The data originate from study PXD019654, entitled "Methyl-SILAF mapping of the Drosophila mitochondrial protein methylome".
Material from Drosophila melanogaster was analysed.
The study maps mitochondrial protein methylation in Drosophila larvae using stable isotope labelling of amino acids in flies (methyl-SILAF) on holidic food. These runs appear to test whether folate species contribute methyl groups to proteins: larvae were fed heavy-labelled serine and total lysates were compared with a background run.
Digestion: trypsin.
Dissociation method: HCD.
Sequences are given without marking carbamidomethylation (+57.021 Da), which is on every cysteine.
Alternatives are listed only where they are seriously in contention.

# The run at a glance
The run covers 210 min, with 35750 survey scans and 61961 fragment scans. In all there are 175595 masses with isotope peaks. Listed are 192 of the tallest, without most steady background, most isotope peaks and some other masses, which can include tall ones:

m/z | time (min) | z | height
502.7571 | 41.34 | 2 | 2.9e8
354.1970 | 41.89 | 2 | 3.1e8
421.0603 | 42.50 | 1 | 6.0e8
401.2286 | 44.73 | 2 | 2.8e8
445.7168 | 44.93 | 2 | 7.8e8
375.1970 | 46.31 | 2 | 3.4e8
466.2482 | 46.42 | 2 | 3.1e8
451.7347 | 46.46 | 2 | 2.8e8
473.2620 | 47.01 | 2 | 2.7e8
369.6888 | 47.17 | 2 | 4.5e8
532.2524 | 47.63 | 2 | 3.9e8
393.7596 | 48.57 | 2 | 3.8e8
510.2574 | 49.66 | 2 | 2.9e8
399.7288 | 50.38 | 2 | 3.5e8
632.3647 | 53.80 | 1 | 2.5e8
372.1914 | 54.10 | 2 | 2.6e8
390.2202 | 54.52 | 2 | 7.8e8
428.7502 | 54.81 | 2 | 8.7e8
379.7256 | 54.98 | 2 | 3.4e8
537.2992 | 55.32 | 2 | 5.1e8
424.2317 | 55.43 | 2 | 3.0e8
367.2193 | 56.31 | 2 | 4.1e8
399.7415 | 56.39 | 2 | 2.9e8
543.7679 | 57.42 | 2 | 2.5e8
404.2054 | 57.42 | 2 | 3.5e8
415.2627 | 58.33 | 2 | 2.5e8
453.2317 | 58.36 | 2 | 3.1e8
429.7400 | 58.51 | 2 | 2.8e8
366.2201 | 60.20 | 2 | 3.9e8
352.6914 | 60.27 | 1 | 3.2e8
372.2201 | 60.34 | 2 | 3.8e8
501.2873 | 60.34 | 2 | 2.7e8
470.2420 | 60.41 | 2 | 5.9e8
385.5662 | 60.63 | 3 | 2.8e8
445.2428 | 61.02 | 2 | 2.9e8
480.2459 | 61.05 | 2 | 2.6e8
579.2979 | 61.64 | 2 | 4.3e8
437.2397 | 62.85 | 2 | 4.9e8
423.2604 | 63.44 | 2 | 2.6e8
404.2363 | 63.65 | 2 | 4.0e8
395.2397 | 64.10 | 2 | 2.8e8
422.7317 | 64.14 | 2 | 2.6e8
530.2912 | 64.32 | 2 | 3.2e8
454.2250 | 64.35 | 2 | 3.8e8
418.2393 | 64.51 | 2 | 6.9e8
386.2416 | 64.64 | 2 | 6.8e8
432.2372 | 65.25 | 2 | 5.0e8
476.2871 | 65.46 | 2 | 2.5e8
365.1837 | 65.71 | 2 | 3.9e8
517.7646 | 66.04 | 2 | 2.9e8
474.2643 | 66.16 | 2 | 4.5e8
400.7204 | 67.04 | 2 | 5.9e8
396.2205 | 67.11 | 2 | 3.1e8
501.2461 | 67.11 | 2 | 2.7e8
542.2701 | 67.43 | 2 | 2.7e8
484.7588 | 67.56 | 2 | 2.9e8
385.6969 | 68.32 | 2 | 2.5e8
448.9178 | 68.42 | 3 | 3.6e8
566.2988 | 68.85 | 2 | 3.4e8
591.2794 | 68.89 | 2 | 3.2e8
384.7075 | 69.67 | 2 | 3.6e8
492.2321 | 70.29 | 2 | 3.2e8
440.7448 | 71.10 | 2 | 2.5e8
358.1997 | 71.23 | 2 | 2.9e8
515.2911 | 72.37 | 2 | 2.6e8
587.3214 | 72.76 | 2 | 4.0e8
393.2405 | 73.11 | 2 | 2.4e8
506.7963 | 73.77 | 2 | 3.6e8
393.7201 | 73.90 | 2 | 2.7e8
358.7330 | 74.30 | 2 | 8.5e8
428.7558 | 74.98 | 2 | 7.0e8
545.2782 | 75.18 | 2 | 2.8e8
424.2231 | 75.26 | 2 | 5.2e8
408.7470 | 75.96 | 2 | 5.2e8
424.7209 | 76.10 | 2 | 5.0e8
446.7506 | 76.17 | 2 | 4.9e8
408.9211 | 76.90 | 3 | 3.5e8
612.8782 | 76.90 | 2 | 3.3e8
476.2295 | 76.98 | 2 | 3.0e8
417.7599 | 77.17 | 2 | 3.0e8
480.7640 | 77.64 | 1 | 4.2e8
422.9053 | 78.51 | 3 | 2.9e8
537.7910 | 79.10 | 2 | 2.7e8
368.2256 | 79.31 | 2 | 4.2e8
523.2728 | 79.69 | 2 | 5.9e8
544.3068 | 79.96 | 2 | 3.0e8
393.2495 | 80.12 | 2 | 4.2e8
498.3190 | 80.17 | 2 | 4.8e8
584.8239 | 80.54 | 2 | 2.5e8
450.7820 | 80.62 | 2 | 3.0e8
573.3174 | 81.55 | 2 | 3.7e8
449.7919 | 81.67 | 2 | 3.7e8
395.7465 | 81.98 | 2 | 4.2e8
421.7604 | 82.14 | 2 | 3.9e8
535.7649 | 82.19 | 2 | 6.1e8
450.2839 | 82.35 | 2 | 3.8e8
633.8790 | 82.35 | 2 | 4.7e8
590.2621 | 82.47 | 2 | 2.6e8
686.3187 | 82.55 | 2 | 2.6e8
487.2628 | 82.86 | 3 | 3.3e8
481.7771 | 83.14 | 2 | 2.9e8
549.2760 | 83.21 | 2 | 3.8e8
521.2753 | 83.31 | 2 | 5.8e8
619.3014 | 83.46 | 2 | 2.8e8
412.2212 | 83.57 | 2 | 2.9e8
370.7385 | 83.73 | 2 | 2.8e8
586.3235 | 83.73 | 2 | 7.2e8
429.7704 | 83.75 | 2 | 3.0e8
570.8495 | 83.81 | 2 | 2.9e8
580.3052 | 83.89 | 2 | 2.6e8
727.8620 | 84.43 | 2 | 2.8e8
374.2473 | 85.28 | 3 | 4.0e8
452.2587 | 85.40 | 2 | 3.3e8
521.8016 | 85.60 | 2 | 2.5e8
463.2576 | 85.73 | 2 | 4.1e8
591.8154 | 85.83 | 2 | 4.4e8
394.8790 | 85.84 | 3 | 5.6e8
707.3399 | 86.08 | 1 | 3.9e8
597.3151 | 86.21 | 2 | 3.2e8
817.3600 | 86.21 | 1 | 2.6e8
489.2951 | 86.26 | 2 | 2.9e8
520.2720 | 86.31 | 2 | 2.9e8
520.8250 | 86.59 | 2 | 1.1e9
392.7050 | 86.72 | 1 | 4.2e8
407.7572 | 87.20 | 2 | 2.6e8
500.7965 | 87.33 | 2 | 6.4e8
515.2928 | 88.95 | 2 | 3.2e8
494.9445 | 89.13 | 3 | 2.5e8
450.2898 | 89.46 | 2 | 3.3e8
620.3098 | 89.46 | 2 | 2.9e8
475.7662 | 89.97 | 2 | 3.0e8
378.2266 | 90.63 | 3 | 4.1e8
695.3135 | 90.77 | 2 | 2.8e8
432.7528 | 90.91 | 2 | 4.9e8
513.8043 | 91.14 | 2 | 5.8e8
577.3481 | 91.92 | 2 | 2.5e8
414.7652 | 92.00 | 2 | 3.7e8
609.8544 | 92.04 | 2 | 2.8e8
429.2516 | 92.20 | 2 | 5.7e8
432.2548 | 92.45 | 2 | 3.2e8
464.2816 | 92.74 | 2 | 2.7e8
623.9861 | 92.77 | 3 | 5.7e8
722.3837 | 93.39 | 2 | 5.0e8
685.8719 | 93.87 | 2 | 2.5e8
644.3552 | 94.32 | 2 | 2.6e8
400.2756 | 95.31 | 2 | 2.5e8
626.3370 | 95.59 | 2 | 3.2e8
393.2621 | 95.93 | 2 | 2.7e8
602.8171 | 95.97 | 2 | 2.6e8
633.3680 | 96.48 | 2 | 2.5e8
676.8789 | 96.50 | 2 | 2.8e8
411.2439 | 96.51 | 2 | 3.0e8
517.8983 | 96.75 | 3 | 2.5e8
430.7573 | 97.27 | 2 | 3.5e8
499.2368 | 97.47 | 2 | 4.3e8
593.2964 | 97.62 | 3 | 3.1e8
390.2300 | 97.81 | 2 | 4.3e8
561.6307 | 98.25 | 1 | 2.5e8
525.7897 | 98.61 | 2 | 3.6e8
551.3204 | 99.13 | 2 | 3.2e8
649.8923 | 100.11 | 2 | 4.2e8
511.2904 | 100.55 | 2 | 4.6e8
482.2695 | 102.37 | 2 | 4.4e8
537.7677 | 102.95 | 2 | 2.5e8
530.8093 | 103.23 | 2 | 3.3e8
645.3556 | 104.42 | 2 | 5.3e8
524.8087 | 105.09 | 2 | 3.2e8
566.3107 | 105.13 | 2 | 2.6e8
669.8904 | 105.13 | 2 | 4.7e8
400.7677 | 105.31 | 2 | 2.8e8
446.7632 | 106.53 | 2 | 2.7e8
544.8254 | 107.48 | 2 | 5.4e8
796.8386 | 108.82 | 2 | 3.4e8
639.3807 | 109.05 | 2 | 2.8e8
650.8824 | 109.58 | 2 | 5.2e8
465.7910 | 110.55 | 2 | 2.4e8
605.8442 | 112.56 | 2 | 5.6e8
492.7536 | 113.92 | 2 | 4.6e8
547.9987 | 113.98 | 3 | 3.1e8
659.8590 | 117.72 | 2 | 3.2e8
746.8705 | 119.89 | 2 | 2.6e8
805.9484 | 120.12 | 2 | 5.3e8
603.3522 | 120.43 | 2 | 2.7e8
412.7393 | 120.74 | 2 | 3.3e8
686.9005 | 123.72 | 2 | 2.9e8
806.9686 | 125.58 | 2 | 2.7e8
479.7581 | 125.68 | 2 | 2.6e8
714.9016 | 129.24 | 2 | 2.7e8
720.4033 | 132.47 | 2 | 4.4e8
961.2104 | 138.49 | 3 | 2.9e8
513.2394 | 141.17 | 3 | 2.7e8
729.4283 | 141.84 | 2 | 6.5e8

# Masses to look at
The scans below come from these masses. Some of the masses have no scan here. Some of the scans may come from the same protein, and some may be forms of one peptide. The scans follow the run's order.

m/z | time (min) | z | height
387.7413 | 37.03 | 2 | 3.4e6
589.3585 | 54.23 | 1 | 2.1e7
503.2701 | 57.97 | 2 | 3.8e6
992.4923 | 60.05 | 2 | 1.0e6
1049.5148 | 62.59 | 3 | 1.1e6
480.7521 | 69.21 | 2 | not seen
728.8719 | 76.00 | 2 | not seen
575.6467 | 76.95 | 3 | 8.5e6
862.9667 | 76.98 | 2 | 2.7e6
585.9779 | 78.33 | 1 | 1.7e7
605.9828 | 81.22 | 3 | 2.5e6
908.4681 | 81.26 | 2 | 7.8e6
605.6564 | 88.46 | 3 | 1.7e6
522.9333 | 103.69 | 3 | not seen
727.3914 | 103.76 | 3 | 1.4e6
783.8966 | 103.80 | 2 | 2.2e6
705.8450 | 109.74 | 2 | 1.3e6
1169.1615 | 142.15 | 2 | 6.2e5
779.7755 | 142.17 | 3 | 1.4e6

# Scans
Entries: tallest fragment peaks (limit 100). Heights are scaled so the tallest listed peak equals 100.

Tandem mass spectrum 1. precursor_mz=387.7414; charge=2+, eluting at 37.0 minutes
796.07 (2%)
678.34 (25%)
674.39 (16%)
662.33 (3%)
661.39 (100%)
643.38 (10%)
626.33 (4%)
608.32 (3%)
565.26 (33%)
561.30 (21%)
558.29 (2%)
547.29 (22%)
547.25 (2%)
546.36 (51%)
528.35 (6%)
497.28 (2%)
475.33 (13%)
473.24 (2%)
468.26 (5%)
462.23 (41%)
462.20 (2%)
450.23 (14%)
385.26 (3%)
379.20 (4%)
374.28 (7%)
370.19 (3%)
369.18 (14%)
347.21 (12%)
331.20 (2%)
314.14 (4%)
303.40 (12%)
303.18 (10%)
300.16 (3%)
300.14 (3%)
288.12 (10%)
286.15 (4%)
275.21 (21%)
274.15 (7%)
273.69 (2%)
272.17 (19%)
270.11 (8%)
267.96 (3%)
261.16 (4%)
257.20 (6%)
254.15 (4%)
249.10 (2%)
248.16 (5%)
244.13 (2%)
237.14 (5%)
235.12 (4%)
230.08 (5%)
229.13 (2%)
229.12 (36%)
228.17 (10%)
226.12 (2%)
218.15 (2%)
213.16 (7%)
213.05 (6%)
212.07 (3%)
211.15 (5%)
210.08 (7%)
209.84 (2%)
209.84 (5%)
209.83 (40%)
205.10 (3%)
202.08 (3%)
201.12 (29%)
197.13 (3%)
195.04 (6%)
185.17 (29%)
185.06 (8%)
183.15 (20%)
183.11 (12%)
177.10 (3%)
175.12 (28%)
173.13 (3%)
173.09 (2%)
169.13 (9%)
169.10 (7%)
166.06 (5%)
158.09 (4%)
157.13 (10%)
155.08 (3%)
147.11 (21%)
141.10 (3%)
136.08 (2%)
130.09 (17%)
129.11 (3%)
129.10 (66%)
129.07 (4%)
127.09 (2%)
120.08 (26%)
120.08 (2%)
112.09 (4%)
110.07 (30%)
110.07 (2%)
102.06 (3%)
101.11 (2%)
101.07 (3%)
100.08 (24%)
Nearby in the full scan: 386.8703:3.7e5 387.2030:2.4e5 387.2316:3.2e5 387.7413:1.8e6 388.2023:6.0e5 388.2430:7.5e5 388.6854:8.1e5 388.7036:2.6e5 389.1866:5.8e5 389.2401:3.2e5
Peak annotations:
mz,ion
101.11,imm(K)
129.10,y1-H2O
130.09,y1-NH3
147.11,y1
201.12,a2
229.12,b2
257.20,y2-H2O
270.11,internal DAT-H2O
273.69,y5^2
275.21,y2
288.12,internal DAT
300.16,b3
331.20,y6^2
374.28,y3
475.33,y4
528.35,y5-H2O
546.36,y5
643.38,y6-H2O
661.39,y6
What it could be:
* IDATVKK [very high]

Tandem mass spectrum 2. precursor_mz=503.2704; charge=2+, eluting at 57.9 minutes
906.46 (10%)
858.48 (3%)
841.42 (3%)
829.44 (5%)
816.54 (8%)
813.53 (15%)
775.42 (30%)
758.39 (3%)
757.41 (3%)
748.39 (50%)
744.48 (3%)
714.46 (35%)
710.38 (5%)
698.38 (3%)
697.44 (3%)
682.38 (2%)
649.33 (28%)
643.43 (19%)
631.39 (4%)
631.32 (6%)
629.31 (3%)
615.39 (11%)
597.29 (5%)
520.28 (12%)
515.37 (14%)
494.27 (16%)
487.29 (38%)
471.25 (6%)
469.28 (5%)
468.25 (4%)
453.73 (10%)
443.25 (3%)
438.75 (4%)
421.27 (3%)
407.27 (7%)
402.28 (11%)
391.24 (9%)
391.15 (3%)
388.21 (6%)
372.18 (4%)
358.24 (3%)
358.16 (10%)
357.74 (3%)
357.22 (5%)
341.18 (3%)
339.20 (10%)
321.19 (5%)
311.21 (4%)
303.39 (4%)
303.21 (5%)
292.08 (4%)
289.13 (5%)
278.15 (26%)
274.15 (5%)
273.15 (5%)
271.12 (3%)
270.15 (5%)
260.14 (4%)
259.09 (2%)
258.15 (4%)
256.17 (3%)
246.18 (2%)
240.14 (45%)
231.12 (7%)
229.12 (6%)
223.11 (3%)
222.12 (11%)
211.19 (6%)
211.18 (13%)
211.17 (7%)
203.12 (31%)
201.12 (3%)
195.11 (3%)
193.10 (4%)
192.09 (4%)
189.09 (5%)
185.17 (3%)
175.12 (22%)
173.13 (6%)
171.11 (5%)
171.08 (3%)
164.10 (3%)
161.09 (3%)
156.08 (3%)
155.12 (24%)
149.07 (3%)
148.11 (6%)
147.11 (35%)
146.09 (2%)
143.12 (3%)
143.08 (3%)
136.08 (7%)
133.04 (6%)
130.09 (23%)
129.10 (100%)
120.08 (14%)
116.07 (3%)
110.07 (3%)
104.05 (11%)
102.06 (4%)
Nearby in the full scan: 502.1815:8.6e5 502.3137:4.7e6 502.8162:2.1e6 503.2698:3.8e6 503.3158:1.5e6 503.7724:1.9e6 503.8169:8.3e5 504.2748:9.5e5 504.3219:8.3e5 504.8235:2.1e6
Peak annotations:
mz,ion
102.06,a1
104.05,imm(M)
129.10,y1-H2O
130.09,y1-NH3
147.11,y1
240.14,b2-H2O
258.15,b2
260.14,y2-H2O
278.15,y2
339.20,b3-H2O
357.22,b3
358.16,internal VEE
372.18,internal EEI
391.24,y3
438.75,y7^2
468.25,b4-H2O
471.25,internal VEEI
494.27,prec-H2O^2
520.28,y4
597.29,b5-H2O
631.32,y5-H2O
649.33,y5
710.38,b6-H2O
748.39,y6
841.42,b7-H2O
858.48,y7-H2O
What it could be:
* EKVEEIMK [very high]

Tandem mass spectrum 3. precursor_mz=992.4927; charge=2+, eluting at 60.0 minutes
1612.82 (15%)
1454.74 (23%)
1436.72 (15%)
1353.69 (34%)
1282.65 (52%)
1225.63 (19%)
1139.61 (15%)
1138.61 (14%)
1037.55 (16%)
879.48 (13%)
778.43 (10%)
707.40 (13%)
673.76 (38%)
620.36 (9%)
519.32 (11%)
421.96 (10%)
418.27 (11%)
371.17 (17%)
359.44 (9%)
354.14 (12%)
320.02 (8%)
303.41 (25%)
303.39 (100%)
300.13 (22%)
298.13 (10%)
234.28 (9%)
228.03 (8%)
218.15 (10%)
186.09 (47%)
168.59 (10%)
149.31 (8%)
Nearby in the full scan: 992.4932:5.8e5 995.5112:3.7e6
Peak annotations:
mz,ion
186.09,b2
218.15,y2
300.13,b3
354.14,b4-NH3
371.17,b4
418.27,y4
519.32,y5
620.36,y6
707.40,y7
778.43,y8
879.48,y9
1037.55,y11
1138.61,y12
1139.61,y12+i
1225.63,y13
1282.65,y14
1353.69,y15
1436.72,y16-H2O
1454.74,y16
1612.82,y18
What it could be:
* GQNASATAGSTSATASTTSLAK with an M+1 precursor [very high]

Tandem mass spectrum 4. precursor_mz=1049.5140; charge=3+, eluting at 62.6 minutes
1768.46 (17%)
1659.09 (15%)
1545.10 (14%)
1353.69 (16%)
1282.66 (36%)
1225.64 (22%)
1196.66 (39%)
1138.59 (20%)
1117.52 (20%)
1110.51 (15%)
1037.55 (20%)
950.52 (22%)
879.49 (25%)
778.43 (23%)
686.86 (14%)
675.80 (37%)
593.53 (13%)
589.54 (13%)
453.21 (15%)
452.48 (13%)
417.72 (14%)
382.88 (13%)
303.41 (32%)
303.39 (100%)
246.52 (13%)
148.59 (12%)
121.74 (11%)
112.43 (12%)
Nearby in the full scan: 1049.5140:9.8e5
Peak annotations:
mz,ion
778.43,y8
879.49,y9
950.52,y10
1037.55,y11
1138.59,y12
1225.64,y13
1282.66,y14
1353.69,y15
What it could be:
* ASSAATATASSEKGQNASATAGSTSATASTTSLAK with an M+1 precursor [low]

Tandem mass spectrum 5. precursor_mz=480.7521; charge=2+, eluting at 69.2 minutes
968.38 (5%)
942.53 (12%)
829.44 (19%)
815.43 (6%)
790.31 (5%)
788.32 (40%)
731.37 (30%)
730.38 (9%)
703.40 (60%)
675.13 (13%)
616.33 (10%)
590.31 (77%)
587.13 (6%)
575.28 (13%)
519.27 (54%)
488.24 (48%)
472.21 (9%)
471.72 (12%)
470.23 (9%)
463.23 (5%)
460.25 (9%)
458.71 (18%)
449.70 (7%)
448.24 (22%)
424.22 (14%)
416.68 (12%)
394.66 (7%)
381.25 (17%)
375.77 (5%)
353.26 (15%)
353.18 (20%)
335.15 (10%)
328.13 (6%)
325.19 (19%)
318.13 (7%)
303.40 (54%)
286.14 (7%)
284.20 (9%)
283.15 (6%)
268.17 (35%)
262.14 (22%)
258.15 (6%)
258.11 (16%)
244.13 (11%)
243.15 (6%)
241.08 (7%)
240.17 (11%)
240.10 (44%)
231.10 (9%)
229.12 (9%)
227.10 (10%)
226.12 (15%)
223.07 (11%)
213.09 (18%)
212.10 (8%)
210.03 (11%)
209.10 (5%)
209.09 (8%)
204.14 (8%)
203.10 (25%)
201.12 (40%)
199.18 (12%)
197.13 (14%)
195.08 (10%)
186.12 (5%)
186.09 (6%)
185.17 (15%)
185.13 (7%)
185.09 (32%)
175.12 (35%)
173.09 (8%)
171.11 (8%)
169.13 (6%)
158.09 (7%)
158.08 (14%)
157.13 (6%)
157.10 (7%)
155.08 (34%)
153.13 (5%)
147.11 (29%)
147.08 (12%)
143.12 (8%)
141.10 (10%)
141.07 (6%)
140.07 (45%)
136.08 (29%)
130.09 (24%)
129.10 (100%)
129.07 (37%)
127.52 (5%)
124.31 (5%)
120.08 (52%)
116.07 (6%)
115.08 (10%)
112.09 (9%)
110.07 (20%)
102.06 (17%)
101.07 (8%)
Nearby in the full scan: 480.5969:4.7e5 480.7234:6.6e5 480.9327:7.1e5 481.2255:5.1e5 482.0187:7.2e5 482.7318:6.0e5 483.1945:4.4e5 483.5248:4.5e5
Peak annotations:
mz,ion
101.07,imm(Q)
102.06,a1
112.09,imm(R-NH3)
158.09,y1-NH3
175.12,y1
240.10,b2-H2O
241.08,b2-NH3
258.11,b2
318.13,y2-NH3
335.15,y2
353.18,b3-H2O
424.22,b4-H2O
448.24,y3
519.27,y4
590.31,y5
703.40,y6
What it could be:
* EQLAALCR [very high]
Apparently also in the isolation window: ETPGLIVNKPEDK (3+, m/z 480.60): y1 147.11, b2 231.10, y2 262.14, y4 488.24, y5 616.33, y6 730.38, y7 829.44, y8 942.53

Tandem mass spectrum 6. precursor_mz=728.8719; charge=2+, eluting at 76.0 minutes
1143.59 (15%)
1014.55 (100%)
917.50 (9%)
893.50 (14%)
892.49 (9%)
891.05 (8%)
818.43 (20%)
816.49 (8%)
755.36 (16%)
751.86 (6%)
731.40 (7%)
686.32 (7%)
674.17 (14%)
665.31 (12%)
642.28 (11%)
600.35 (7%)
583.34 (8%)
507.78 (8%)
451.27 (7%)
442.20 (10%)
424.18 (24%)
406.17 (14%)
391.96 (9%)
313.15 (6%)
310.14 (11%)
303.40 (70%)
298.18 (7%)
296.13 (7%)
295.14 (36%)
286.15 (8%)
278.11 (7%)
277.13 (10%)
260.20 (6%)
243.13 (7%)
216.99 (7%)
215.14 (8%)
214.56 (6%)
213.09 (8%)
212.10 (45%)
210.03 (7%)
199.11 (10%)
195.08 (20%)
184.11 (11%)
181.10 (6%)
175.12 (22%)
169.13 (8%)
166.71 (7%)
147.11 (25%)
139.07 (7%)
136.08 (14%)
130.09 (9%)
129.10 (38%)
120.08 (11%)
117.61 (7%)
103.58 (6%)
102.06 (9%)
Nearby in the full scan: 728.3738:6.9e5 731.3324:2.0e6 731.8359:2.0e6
Peak annotations:
mz,ion
102.06,imm(E)
129.10,y1-H2O
130.09,y1-NH3
147.11,y1
181.10,internal PT-H2O
184.11,a2
195.08,b2-NH3
199.11,internal PT
212.10,b2
215.14,internal EI-CO
243.13,internal EI
260.20,y2
295.14,b3-H2O
296.13,b3-NH3
313.15,b3
424.18,b4-H2O
442.20,b4
507.78,y9^2
642.28,internal PVSNDE
731.40,y6
818.43,y7
917.50,y8
1014.55,y9
1143.59,y10
What it could be:
* NPTEPVSNDEIIK with an M+1 precursor [very high]

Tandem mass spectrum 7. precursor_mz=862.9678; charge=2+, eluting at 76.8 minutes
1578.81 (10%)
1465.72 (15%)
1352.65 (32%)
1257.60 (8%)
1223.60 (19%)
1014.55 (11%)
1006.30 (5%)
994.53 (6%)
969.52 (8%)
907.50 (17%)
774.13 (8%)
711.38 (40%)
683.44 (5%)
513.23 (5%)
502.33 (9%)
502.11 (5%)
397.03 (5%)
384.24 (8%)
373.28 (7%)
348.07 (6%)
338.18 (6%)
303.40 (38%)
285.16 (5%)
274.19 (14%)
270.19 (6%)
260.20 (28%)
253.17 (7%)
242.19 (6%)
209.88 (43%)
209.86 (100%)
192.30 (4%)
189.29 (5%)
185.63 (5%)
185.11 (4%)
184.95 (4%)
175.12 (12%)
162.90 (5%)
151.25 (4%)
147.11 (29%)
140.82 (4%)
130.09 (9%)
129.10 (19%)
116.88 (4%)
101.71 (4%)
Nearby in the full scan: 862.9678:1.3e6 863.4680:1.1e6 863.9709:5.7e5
Peak annotations:
mz,ion
129.10,y1-H2O
130.09,y1-NH3
147.11,y1
242.19,y2-H2O
253.17,b2-NH3
260.20,y2
270.19,b2
373.28,y3
384.24,b3
502.33,y4
513.23,internal PVSND
711.38,b6
907.50,b8
994.53,b9
1014.55,y9
1223.60,b11
1352.65,b12
1465.72,b13
1578.81,b14
What it could be:
* IRNPTEPVSNDEIIK [very high]

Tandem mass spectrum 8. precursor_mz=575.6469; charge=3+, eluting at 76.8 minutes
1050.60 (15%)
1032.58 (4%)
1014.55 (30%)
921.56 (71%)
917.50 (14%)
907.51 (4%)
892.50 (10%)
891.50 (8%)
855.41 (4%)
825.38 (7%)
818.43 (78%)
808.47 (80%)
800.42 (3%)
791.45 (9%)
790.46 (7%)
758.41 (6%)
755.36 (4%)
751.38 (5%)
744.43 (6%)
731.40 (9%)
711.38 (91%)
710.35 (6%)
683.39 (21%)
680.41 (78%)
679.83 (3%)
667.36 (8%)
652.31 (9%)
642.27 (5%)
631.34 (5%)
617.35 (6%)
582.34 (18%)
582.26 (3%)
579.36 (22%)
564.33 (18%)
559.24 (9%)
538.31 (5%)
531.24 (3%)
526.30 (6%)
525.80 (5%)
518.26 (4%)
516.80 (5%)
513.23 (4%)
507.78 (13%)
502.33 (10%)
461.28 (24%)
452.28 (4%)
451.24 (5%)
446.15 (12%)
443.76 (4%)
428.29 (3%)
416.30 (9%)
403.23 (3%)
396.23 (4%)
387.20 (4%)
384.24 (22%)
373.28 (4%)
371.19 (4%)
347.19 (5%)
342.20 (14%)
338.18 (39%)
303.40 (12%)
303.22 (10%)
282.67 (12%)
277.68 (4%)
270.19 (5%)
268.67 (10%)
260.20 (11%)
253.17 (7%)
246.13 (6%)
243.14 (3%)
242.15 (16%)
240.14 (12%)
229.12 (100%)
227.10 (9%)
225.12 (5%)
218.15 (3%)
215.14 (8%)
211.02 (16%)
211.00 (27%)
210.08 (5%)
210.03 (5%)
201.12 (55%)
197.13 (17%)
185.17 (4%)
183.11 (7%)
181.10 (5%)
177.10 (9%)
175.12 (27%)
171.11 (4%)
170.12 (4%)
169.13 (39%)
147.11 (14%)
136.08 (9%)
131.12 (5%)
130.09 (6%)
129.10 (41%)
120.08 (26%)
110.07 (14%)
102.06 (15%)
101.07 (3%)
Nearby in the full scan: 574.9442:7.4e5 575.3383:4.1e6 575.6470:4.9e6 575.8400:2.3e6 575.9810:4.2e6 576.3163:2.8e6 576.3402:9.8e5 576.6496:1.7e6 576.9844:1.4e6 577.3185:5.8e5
Same neutral mass as scan 7, at another charge and at about the same time. Recurring here: scan 7's b3, b6, b8, y1, y2, y3, y4 and y9.
Peak annotations:
mz,ion
102.06,imm(E)
129.10,y1-H2O
130.09,y1-NH3
147.11,y1
253.17,b2-NH3
260.20,y2
270.19,b2
282.67,b5-H2O^2
347.19,b6-H2O^2
373.28,y3
384.24,b3
446.15,internal SNDE
502.33,y4
507.78,y9^2
513.23,internal PVSND
564.33,b5-H2O
582.34,b5
617.35,y5
642.27,internal PVSNDE
683.39,a6
711.38,b6
731.40,y6
800.42,y7-H2O
818.43,y7
907.51,b8
917.50,y8
1014.55,y9
What it could be:
* IRNPTEPVSNDEIIK [very high]

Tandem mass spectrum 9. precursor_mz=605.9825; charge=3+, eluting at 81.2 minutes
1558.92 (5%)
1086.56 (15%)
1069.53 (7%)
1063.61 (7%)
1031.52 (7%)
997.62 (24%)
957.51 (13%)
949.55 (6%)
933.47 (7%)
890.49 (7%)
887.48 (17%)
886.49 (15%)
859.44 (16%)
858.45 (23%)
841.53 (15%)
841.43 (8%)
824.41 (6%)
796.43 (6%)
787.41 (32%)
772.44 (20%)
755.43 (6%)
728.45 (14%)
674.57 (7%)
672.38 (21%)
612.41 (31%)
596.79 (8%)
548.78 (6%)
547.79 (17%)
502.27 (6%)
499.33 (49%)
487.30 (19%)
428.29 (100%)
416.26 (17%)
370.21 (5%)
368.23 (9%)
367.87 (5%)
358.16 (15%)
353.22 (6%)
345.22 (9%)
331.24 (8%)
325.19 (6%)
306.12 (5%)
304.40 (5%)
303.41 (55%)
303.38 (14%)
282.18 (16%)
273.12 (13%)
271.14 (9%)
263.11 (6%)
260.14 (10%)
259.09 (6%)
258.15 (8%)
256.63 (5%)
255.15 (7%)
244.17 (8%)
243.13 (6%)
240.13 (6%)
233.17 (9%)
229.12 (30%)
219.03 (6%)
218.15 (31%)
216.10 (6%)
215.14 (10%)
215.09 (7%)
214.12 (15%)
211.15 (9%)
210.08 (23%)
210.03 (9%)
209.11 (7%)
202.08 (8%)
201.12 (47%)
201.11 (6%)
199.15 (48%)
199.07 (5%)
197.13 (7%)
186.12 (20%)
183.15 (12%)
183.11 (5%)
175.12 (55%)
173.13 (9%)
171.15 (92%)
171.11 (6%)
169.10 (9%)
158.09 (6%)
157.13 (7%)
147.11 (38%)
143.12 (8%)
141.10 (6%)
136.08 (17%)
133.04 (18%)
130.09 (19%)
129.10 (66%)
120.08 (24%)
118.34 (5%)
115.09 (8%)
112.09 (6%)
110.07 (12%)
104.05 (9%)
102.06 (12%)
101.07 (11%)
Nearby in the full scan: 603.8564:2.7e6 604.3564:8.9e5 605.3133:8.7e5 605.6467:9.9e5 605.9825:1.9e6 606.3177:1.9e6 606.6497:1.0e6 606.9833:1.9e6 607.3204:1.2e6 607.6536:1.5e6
Peak annotations:
mz,ion
101.07,imm(Q)
102.06,imm(E)
104.05,imm(M)
112.09,imm(R-NH3)
158.09,y1-NH3
175.12,y1
201.12,a2
214.12,internal AAA
229.12,b2
271.14,internal QAA
345.22,y3
358.16,b3
416.26,y4
487.30,y5
502.27,internal EIMK
672.38,y7
787.41,y8
858.45,y9
957.51,y10
1069.53,y11-NH3
1086.56,y11
What it could be:
* VEEIMKEVAN(deam)GQAAAVR [very high]

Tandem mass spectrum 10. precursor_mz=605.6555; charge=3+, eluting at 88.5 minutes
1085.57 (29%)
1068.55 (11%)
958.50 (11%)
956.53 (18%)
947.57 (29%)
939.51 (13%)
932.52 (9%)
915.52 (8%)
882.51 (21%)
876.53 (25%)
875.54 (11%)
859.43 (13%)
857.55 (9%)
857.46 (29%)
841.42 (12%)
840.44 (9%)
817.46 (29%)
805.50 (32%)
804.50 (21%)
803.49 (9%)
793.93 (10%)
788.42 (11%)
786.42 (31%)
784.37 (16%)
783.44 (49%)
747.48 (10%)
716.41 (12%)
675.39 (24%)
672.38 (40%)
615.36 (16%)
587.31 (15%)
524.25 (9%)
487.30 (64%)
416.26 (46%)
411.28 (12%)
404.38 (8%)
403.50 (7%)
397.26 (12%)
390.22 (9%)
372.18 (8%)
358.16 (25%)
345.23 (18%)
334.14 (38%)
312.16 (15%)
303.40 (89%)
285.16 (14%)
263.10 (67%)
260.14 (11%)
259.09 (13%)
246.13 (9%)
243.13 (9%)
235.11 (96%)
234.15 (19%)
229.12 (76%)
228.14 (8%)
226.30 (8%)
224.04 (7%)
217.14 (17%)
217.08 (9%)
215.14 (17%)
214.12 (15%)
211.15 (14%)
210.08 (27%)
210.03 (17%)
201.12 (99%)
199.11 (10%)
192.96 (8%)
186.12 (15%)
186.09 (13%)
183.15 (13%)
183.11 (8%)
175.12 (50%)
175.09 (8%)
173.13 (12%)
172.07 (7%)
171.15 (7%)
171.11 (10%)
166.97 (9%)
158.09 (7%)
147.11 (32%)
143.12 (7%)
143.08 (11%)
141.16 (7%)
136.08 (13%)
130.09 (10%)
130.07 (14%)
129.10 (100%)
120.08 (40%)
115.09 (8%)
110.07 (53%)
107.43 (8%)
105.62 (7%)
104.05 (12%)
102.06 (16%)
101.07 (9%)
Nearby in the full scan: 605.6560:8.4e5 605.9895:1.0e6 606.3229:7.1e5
Against scan 9, this peptide measures about 0.98 Da lighter. Recurring here: scan 9's b2, b3, y1, y3, y4, y5 and y7. Shifted by that mass: scan 9's y8 to 786.42, y9 to 857.46, y10 to 956.53, y11 to 1085.57.
Peak annotations:
mz,ion
101.07,imm(Q)
102.06,imm(E)
104.05,imm(M)
158.09,y1-NH3
175.12,y1
201.12,a2
214.12,internal AAA
229.12,b2
285.16,internal VAN
345.23,y3
358.16,b3
372.18,internal EEI
416.26,y4
487.30,y5
615.36,y6
672.38,y7
786.42,y8
840.44,y9-NH3
841.42,b7-H2O
857.46,y9
859.43,b7
939.51,y10-NH3
956.53,y10
958.50,b8
1068.55,y11-NH3
1085.57,y11
What it could be:
* VEEIMKEVANGQAAAVR [very high]

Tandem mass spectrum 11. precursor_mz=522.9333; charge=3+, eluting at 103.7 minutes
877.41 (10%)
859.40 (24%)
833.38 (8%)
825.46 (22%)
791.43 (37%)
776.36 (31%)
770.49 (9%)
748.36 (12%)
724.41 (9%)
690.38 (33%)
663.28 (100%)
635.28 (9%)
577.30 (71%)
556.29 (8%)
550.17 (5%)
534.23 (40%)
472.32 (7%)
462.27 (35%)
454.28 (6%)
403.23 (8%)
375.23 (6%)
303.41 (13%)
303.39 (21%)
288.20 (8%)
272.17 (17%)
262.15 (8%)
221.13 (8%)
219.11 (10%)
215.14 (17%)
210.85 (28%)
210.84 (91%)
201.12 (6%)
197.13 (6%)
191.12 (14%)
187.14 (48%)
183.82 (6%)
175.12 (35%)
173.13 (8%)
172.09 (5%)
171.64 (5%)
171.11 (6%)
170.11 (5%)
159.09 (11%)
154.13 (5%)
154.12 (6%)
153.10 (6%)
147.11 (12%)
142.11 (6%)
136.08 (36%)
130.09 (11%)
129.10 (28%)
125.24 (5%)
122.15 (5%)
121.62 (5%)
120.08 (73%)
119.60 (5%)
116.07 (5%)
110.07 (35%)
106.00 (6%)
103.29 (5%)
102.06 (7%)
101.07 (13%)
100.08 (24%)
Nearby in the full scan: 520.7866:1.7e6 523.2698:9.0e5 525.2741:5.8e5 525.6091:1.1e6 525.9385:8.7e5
Peak annotations:
mz,ion
102.06,imm(E)
120.08,imm(F)
173.13,internal SL-CO
175.12,y1
187.14,internal IT-CO
197.13,internal IT-H2O
201.12,internal SL
215.14,internal IT
262.15,y2
375.23,y3
462.27,y4
534.23,b4
577.30,y5
635.28,a5
663.28,b5
690.38,y6
748.36,a6
776.36,b6
791.43,y7
859.40,b7-H2O
877.41,b7
What it could be:
* RFDDEITLDSLSR [very high]

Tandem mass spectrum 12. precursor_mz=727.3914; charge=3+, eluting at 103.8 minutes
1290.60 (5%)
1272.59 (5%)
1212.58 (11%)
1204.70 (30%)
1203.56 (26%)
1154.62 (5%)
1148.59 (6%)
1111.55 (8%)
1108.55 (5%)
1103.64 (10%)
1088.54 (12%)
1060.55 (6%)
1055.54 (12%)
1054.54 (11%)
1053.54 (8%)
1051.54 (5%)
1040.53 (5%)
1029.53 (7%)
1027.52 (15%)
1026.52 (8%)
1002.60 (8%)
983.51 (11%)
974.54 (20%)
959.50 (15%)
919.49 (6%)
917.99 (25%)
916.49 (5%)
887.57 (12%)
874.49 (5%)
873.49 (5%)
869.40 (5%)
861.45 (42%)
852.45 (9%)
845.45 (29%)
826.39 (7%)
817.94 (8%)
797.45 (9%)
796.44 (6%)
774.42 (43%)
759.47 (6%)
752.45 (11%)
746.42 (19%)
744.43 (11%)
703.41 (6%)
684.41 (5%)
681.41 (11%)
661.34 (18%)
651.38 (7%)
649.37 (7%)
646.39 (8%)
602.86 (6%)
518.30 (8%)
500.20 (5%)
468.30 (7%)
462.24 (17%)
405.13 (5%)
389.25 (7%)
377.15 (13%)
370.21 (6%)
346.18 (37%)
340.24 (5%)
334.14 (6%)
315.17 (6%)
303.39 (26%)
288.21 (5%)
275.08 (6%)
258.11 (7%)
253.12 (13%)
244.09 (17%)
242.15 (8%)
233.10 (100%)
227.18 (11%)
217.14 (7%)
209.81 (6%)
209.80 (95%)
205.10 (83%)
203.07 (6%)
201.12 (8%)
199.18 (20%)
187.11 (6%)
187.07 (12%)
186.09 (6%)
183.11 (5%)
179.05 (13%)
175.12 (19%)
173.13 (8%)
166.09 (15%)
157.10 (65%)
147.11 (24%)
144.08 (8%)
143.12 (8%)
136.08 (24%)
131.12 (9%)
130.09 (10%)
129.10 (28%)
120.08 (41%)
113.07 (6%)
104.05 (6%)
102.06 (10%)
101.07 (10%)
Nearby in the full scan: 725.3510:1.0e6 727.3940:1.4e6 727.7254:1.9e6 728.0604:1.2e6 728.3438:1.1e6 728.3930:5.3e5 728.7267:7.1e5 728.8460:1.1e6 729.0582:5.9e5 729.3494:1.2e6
Peak annotations:
mz,ion
102.06,imm(E)
104.05,imm(M)
175.12,y1
205.10,a2
233.10,b2
288.21,y2
346.18,b3
389.25,y3
405.13,internal SDDS
518.30,y4
602.86,y10^2
646.39,y5
759.47,y6
817.94,y14^2
852.45,y15-H2O^2
861.45,y15^2
887.57,y7
917.99,y16^2
974.54,y17^2
1002.60,y8
1103.64,y9
1204.70,y10
What it could be:
* TMLISDDSITTDKLKETIR [very high]

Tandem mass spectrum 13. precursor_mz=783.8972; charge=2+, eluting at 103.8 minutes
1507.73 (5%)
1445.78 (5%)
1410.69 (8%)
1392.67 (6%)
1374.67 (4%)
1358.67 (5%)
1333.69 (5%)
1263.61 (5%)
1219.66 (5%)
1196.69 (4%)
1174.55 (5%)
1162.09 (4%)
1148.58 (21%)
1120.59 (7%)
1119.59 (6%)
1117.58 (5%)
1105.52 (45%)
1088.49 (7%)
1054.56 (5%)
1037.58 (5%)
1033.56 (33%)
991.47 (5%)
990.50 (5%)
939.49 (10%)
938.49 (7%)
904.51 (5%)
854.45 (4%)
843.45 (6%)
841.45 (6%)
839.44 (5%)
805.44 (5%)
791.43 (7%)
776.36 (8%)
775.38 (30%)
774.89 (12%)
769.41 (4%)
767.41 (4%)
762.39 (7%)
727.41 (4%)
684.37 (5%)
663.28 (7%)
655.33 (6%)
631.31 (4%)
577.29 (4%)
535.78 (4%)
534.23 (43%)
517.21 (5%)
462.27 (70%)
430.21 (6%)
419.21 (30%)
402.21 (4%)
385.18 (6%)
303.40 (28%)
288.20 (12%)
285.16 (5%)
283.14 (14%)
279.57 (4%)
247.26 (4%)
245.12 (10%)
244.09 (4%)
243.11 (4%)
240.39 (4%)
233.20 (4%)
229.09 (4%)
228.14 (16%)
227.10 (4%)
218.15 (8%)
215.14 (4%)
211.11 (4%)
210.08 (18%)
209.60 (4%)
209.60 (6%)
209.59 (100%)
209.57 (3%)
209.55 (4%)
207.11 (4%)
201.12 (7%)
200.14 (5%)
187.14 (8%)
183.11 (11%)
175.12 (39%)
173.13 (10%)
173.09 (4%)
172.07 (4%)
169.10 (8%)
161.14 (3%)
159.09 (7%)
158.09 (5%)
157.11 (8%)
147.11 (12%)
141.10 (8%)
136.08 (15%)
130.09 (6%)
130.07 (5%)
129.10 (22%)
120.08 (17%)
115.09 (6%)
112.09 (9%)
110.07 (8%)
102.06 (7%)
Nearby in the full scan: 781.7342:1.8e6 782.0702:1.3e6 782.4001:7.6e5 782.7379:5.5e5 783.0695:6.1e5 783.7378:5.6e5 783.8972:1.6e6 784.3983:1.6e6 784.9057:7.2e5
The same neutral mass as scan 11, in a different charge state and at about the same time. Shared peaks include scan 11's b4, b5, b6, y1, y4, y5 and y7.
Peak annotations:
mz,ion
102.06,imm(E)
112.09,imm(R-NH3)
120.08,imm(F)
157.11,y1-H2O
158.09,y1-NH3
173.13,internal SL-CO
175.12,y1
183.11,internal SL-H2O
187.14,internal IT-CO
201.12,internal SL
215.14,internal IT
245.12,y2-NH3
419.21,b3
462.27,y4
517.21,b4-NH3
534.23,b4
577.29,y5
663.28,b5
774.89,prec-H2O^2
775.38,prec-NH3^2
776.36,b6
791.43,y7
904.51,y8
990.50,b8
1033.56,y9
1088.49,b9-NH3
1105.52,b9
1148.58,y10
1174.55,b10-H2O
1263.61,y11
1374.67,b12-H2O
1392.67,b12
1410.69,y12
What it could be:
* RFDDEITLDSLSR [very high]

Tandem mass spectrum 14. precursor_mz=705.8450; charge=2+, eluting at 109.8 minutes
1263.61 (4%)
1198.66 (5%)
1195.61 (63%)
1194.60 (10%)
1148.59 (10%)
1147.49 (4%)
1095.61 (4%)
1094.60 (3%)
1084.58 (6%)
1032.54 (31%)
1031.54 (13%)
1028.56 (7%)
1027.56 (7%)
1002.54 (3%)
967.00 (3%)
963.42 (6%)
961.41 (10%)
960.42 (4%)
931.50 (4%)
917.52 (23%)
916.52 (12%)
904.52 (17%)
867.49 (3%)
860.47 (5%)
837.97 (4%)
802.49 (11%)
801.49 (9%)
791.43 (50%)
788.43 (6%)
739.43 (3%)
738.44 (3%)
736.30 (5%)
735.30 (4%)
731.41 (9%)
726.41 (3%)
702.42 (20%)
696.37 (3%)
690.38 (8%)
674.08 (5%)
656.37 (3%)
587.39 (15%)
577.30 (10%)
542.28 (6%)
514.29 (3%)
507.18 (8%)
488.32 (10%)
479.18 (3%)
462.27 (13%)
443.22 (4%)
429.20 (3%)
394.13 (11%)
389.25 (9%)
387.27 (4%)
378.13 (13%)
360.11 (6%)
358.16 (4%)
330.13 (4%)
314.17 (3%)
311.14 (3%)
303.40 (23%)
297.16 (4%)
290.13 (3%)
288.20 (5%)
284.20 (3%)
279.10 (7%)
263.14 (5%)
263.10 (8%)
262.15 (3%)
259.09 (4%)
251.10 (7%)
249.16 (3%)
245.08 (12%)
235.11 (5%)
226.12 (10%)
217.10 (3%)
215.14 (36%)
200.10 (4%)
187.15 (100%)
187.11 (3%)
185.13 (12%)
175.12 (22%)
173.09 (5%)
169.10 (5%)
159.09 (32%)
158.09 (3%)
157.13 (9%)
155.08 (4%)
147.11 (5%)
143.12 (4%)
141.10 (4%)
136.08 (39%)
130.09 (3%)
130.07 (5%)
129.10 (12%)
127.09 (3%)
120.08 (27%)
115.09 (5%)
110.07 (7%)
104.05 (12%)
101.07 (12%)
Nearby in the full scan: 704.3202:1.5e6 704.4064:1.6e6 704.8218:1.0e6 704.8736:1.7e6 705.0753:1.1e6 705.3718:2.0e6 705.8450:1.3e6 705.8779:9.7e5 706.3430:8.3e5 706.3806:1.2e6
Relative to scan 11, the neutral mass is about 156.10 Da lighter. Recurring here: scan 11's y1, y2, y4, y5, y6 and y7. Moved by the same mass: that scan's b4 to 378.13 (b3 here), b5 to 507.18 (b4 here).
Peak annotations:
mz,ion
120.08,imm(F)
158.09,y1-NH3
175.12,y1
235.11,a2
262.15,y2
263.10,b2
378.13,b3
462.27,y4
479.18,a4
507.18,b4
577.30,y5
690.38,y6
791.43,y7
904.52,y8
1148.59,y10
1263.61,y11
What it could be:
* FDDEITLDSLSR [very high]
Apparently also in the isolation window: TLYDDVDVVTIR (2+, m/z 704.87): b2 215.14, y2 288.20, y3 389.25, y4 488.32, y5 587.39, y6 702.42, y7 801.49, y8 916.52, y9 1031.54, y10 1194.60

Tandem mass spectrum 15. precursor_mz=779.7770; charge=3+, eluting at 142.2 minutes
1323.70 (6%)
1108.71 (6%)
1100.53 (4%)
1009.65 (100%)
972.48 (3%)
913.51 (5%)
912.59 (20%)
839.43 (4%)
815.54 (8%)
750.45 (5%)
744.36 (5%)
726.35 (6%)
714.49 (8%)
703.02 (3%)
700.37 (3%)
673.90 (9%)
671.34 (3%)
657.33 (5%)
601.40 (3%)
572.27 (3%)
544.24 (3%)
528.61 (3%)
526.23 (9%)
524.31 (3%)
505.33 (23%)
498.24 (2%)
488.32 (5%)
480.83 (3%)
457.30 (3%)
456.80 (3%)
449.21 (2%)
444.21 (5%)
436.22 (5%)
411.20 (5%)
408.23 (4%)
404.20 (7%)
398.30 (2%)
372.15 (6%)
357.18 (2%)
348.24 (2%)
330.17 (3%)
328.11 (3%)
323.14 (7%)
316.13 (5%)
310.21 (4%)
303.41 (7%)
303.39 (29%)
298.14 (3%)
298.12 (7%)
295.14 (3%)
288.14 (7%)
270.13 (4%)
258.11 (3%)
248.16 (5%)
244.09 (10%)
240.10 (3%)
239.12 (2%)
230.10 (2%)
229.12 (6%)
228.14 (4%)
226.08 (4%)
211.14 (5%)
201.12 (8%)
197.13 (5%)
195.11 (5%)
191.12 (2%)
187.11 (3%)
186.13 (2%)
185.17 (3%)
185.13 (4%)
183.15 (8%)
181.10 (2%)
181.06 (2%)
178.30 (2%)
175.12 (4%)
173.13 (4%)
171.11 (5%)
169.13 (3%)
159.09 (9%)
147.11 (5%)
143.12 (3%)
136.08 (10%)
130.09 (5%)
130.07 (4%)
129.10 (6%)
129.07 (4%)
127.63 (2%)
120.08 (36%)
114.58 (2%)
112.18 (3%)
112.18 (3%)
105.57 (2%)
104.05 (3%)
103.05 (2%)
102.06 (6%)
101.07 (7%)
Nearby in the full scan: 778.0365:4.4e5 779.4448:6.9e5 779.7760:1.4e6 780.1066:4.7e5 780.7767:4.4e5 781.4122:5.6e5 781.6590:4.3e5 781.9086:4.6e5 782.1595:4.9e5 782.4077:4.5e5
Peak annotations:
mz,ion
101.07,imm(Q)
102.06,a1
159.09,imm(W)
169.13,internal VP-CO
173.13,internal LS-CO
175.12,y1
195.11,internal PP
197.13,internal VP
201.12,internal LS
226.08,internal NE-H2O
228.14,internal LN
229.12,internal ID
240.10,internal EQ-H2O
244.09,internal NE
258.11,internal EQ
288.14,a2
298.12,b2-H2O
316.13,b2
357.18,internal LNE
372.15,internal NEQ
411.20,b3-H2O
444.21,internal SLNE
456.80,y8^2
457.30,y8^2+i
488.32,y4
505.33,y9^2
526.23,b4-H2O
544.24,b4
601.40,y5
657.33,b5
714.49,y6
726.35,b6-H2O
744.36,b6
815.54,y7
839.43,b7-H2O
912.59,y8
1009.65,y9
1100.53,b9
1108.71,y10
What it could be:
* EWIDLSLNEQVPPTLLLLSR with an M+1 precursor [high]

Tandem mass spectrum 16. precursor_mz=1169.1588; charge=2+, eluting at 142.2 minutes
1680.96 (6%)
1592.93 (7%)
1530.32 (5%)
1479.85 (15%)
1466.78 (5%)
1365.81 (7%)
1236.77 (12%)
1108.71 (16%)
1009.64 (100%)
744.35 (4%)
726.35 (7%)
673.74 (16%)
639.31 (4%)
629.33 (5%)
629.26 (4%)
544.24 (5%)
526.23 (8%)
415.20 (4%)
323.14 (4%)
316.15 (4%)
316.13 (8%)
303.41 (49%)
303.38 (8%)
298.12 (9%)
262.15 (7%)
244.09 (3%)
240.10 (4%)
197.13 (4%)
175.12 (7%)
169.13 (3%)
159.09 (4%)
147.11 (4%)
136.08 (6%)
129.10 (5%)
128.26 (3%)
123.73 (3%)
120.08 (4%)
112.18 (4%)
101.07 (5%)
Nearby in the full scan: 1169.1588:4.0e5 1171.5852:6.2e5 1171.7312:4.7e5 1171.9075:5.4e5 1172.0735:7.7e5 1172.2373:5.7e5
Peak annotations:
mz,ion
101.07,imm(Q)
159.09,imm(W)
169.13,internal VP-CO
175.12,y1
197.13,internal VP
244.09,internal NE
262.15,y2
298.12,b2-H2O
316.13,b2
316.15,internal DLS
415.20,internal WID
526.23,b4-H2O
544.24,b4
639.31,b5-H2O
726.35,b6-H2O
1009.64,y9
1108.71,y10
1236.77,y11
1365.81,y12
1479.85,y13
1592.93,y14
What it could be:
* EWIDLSLNEQVPPTLLLLSR with an M+1 precursor [very high]

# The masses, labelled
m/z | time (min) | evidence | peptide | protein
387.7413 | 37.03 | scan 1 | IDATVKK | Letm1
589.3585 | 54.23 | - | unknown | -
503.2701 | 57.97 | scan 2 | EKVEEIMK | Letm1
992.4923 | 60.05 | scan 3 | GQNASATAGSTSATASTTSLAK with an M+1 precursor | Letm1
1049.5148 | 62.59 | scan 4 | ASSAATATASSEKGQNASATAGSTSATASTTSLAK with an M+1 precursor (uncertain) | Letm1, if the peptide is right
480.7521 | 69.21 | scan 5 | EQLAALCR | Letm1
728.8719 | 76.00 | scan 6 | NPTEPVSNDEIIK with an M+1 precursor | Letm1
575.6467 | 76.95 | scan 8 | IRNPTEPVSNDEIIK | Letm1
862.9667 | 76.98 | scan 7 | IRNPTEPVSNDEIIK | Letm1
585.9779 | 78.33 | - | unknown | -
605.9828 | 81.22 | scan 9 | VEEIMKEVAN(deam)GQAAAVR | Letm1
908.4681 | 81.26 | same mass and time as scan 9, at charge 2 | VEEIMKEVAN(deam)GQAAAVR | Letm1
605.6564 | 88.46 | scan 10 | VEEIMKEVANGQAAAVR | Letm1
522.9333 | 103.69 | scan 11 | RFDDEITLDSLSR | Letm1
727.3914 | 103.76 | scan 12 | TMLISDDSITTDKLKETIR | Letm1
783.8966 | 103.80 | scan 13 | RFDDEITLDSLSR | Letm1
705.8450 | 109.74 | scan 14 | FDDEITLDSLSR | Letm1
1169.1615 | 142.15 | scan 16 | EWIDLSLNEQVPPTLLLLSR with an M+1 precursor | Letm1
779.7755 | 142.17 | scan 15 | EWIDLSLNEQVPPTLLLLSR with an M+1 precursor | Letm1

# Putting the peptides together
- Scans 1, 2, 3, 5, 6, 7, 8, 9, 10, 11, 12, 13, 14, 15 and 16: 11 peptides of Mitochondrial proton/calcium exchanger protein (Letm1, P91927). These scans cover residues 102-108, 115-133, 147-168, 321-335, 339-359 and 428-466 of its 1013 residues. Scan 4 may belong here too.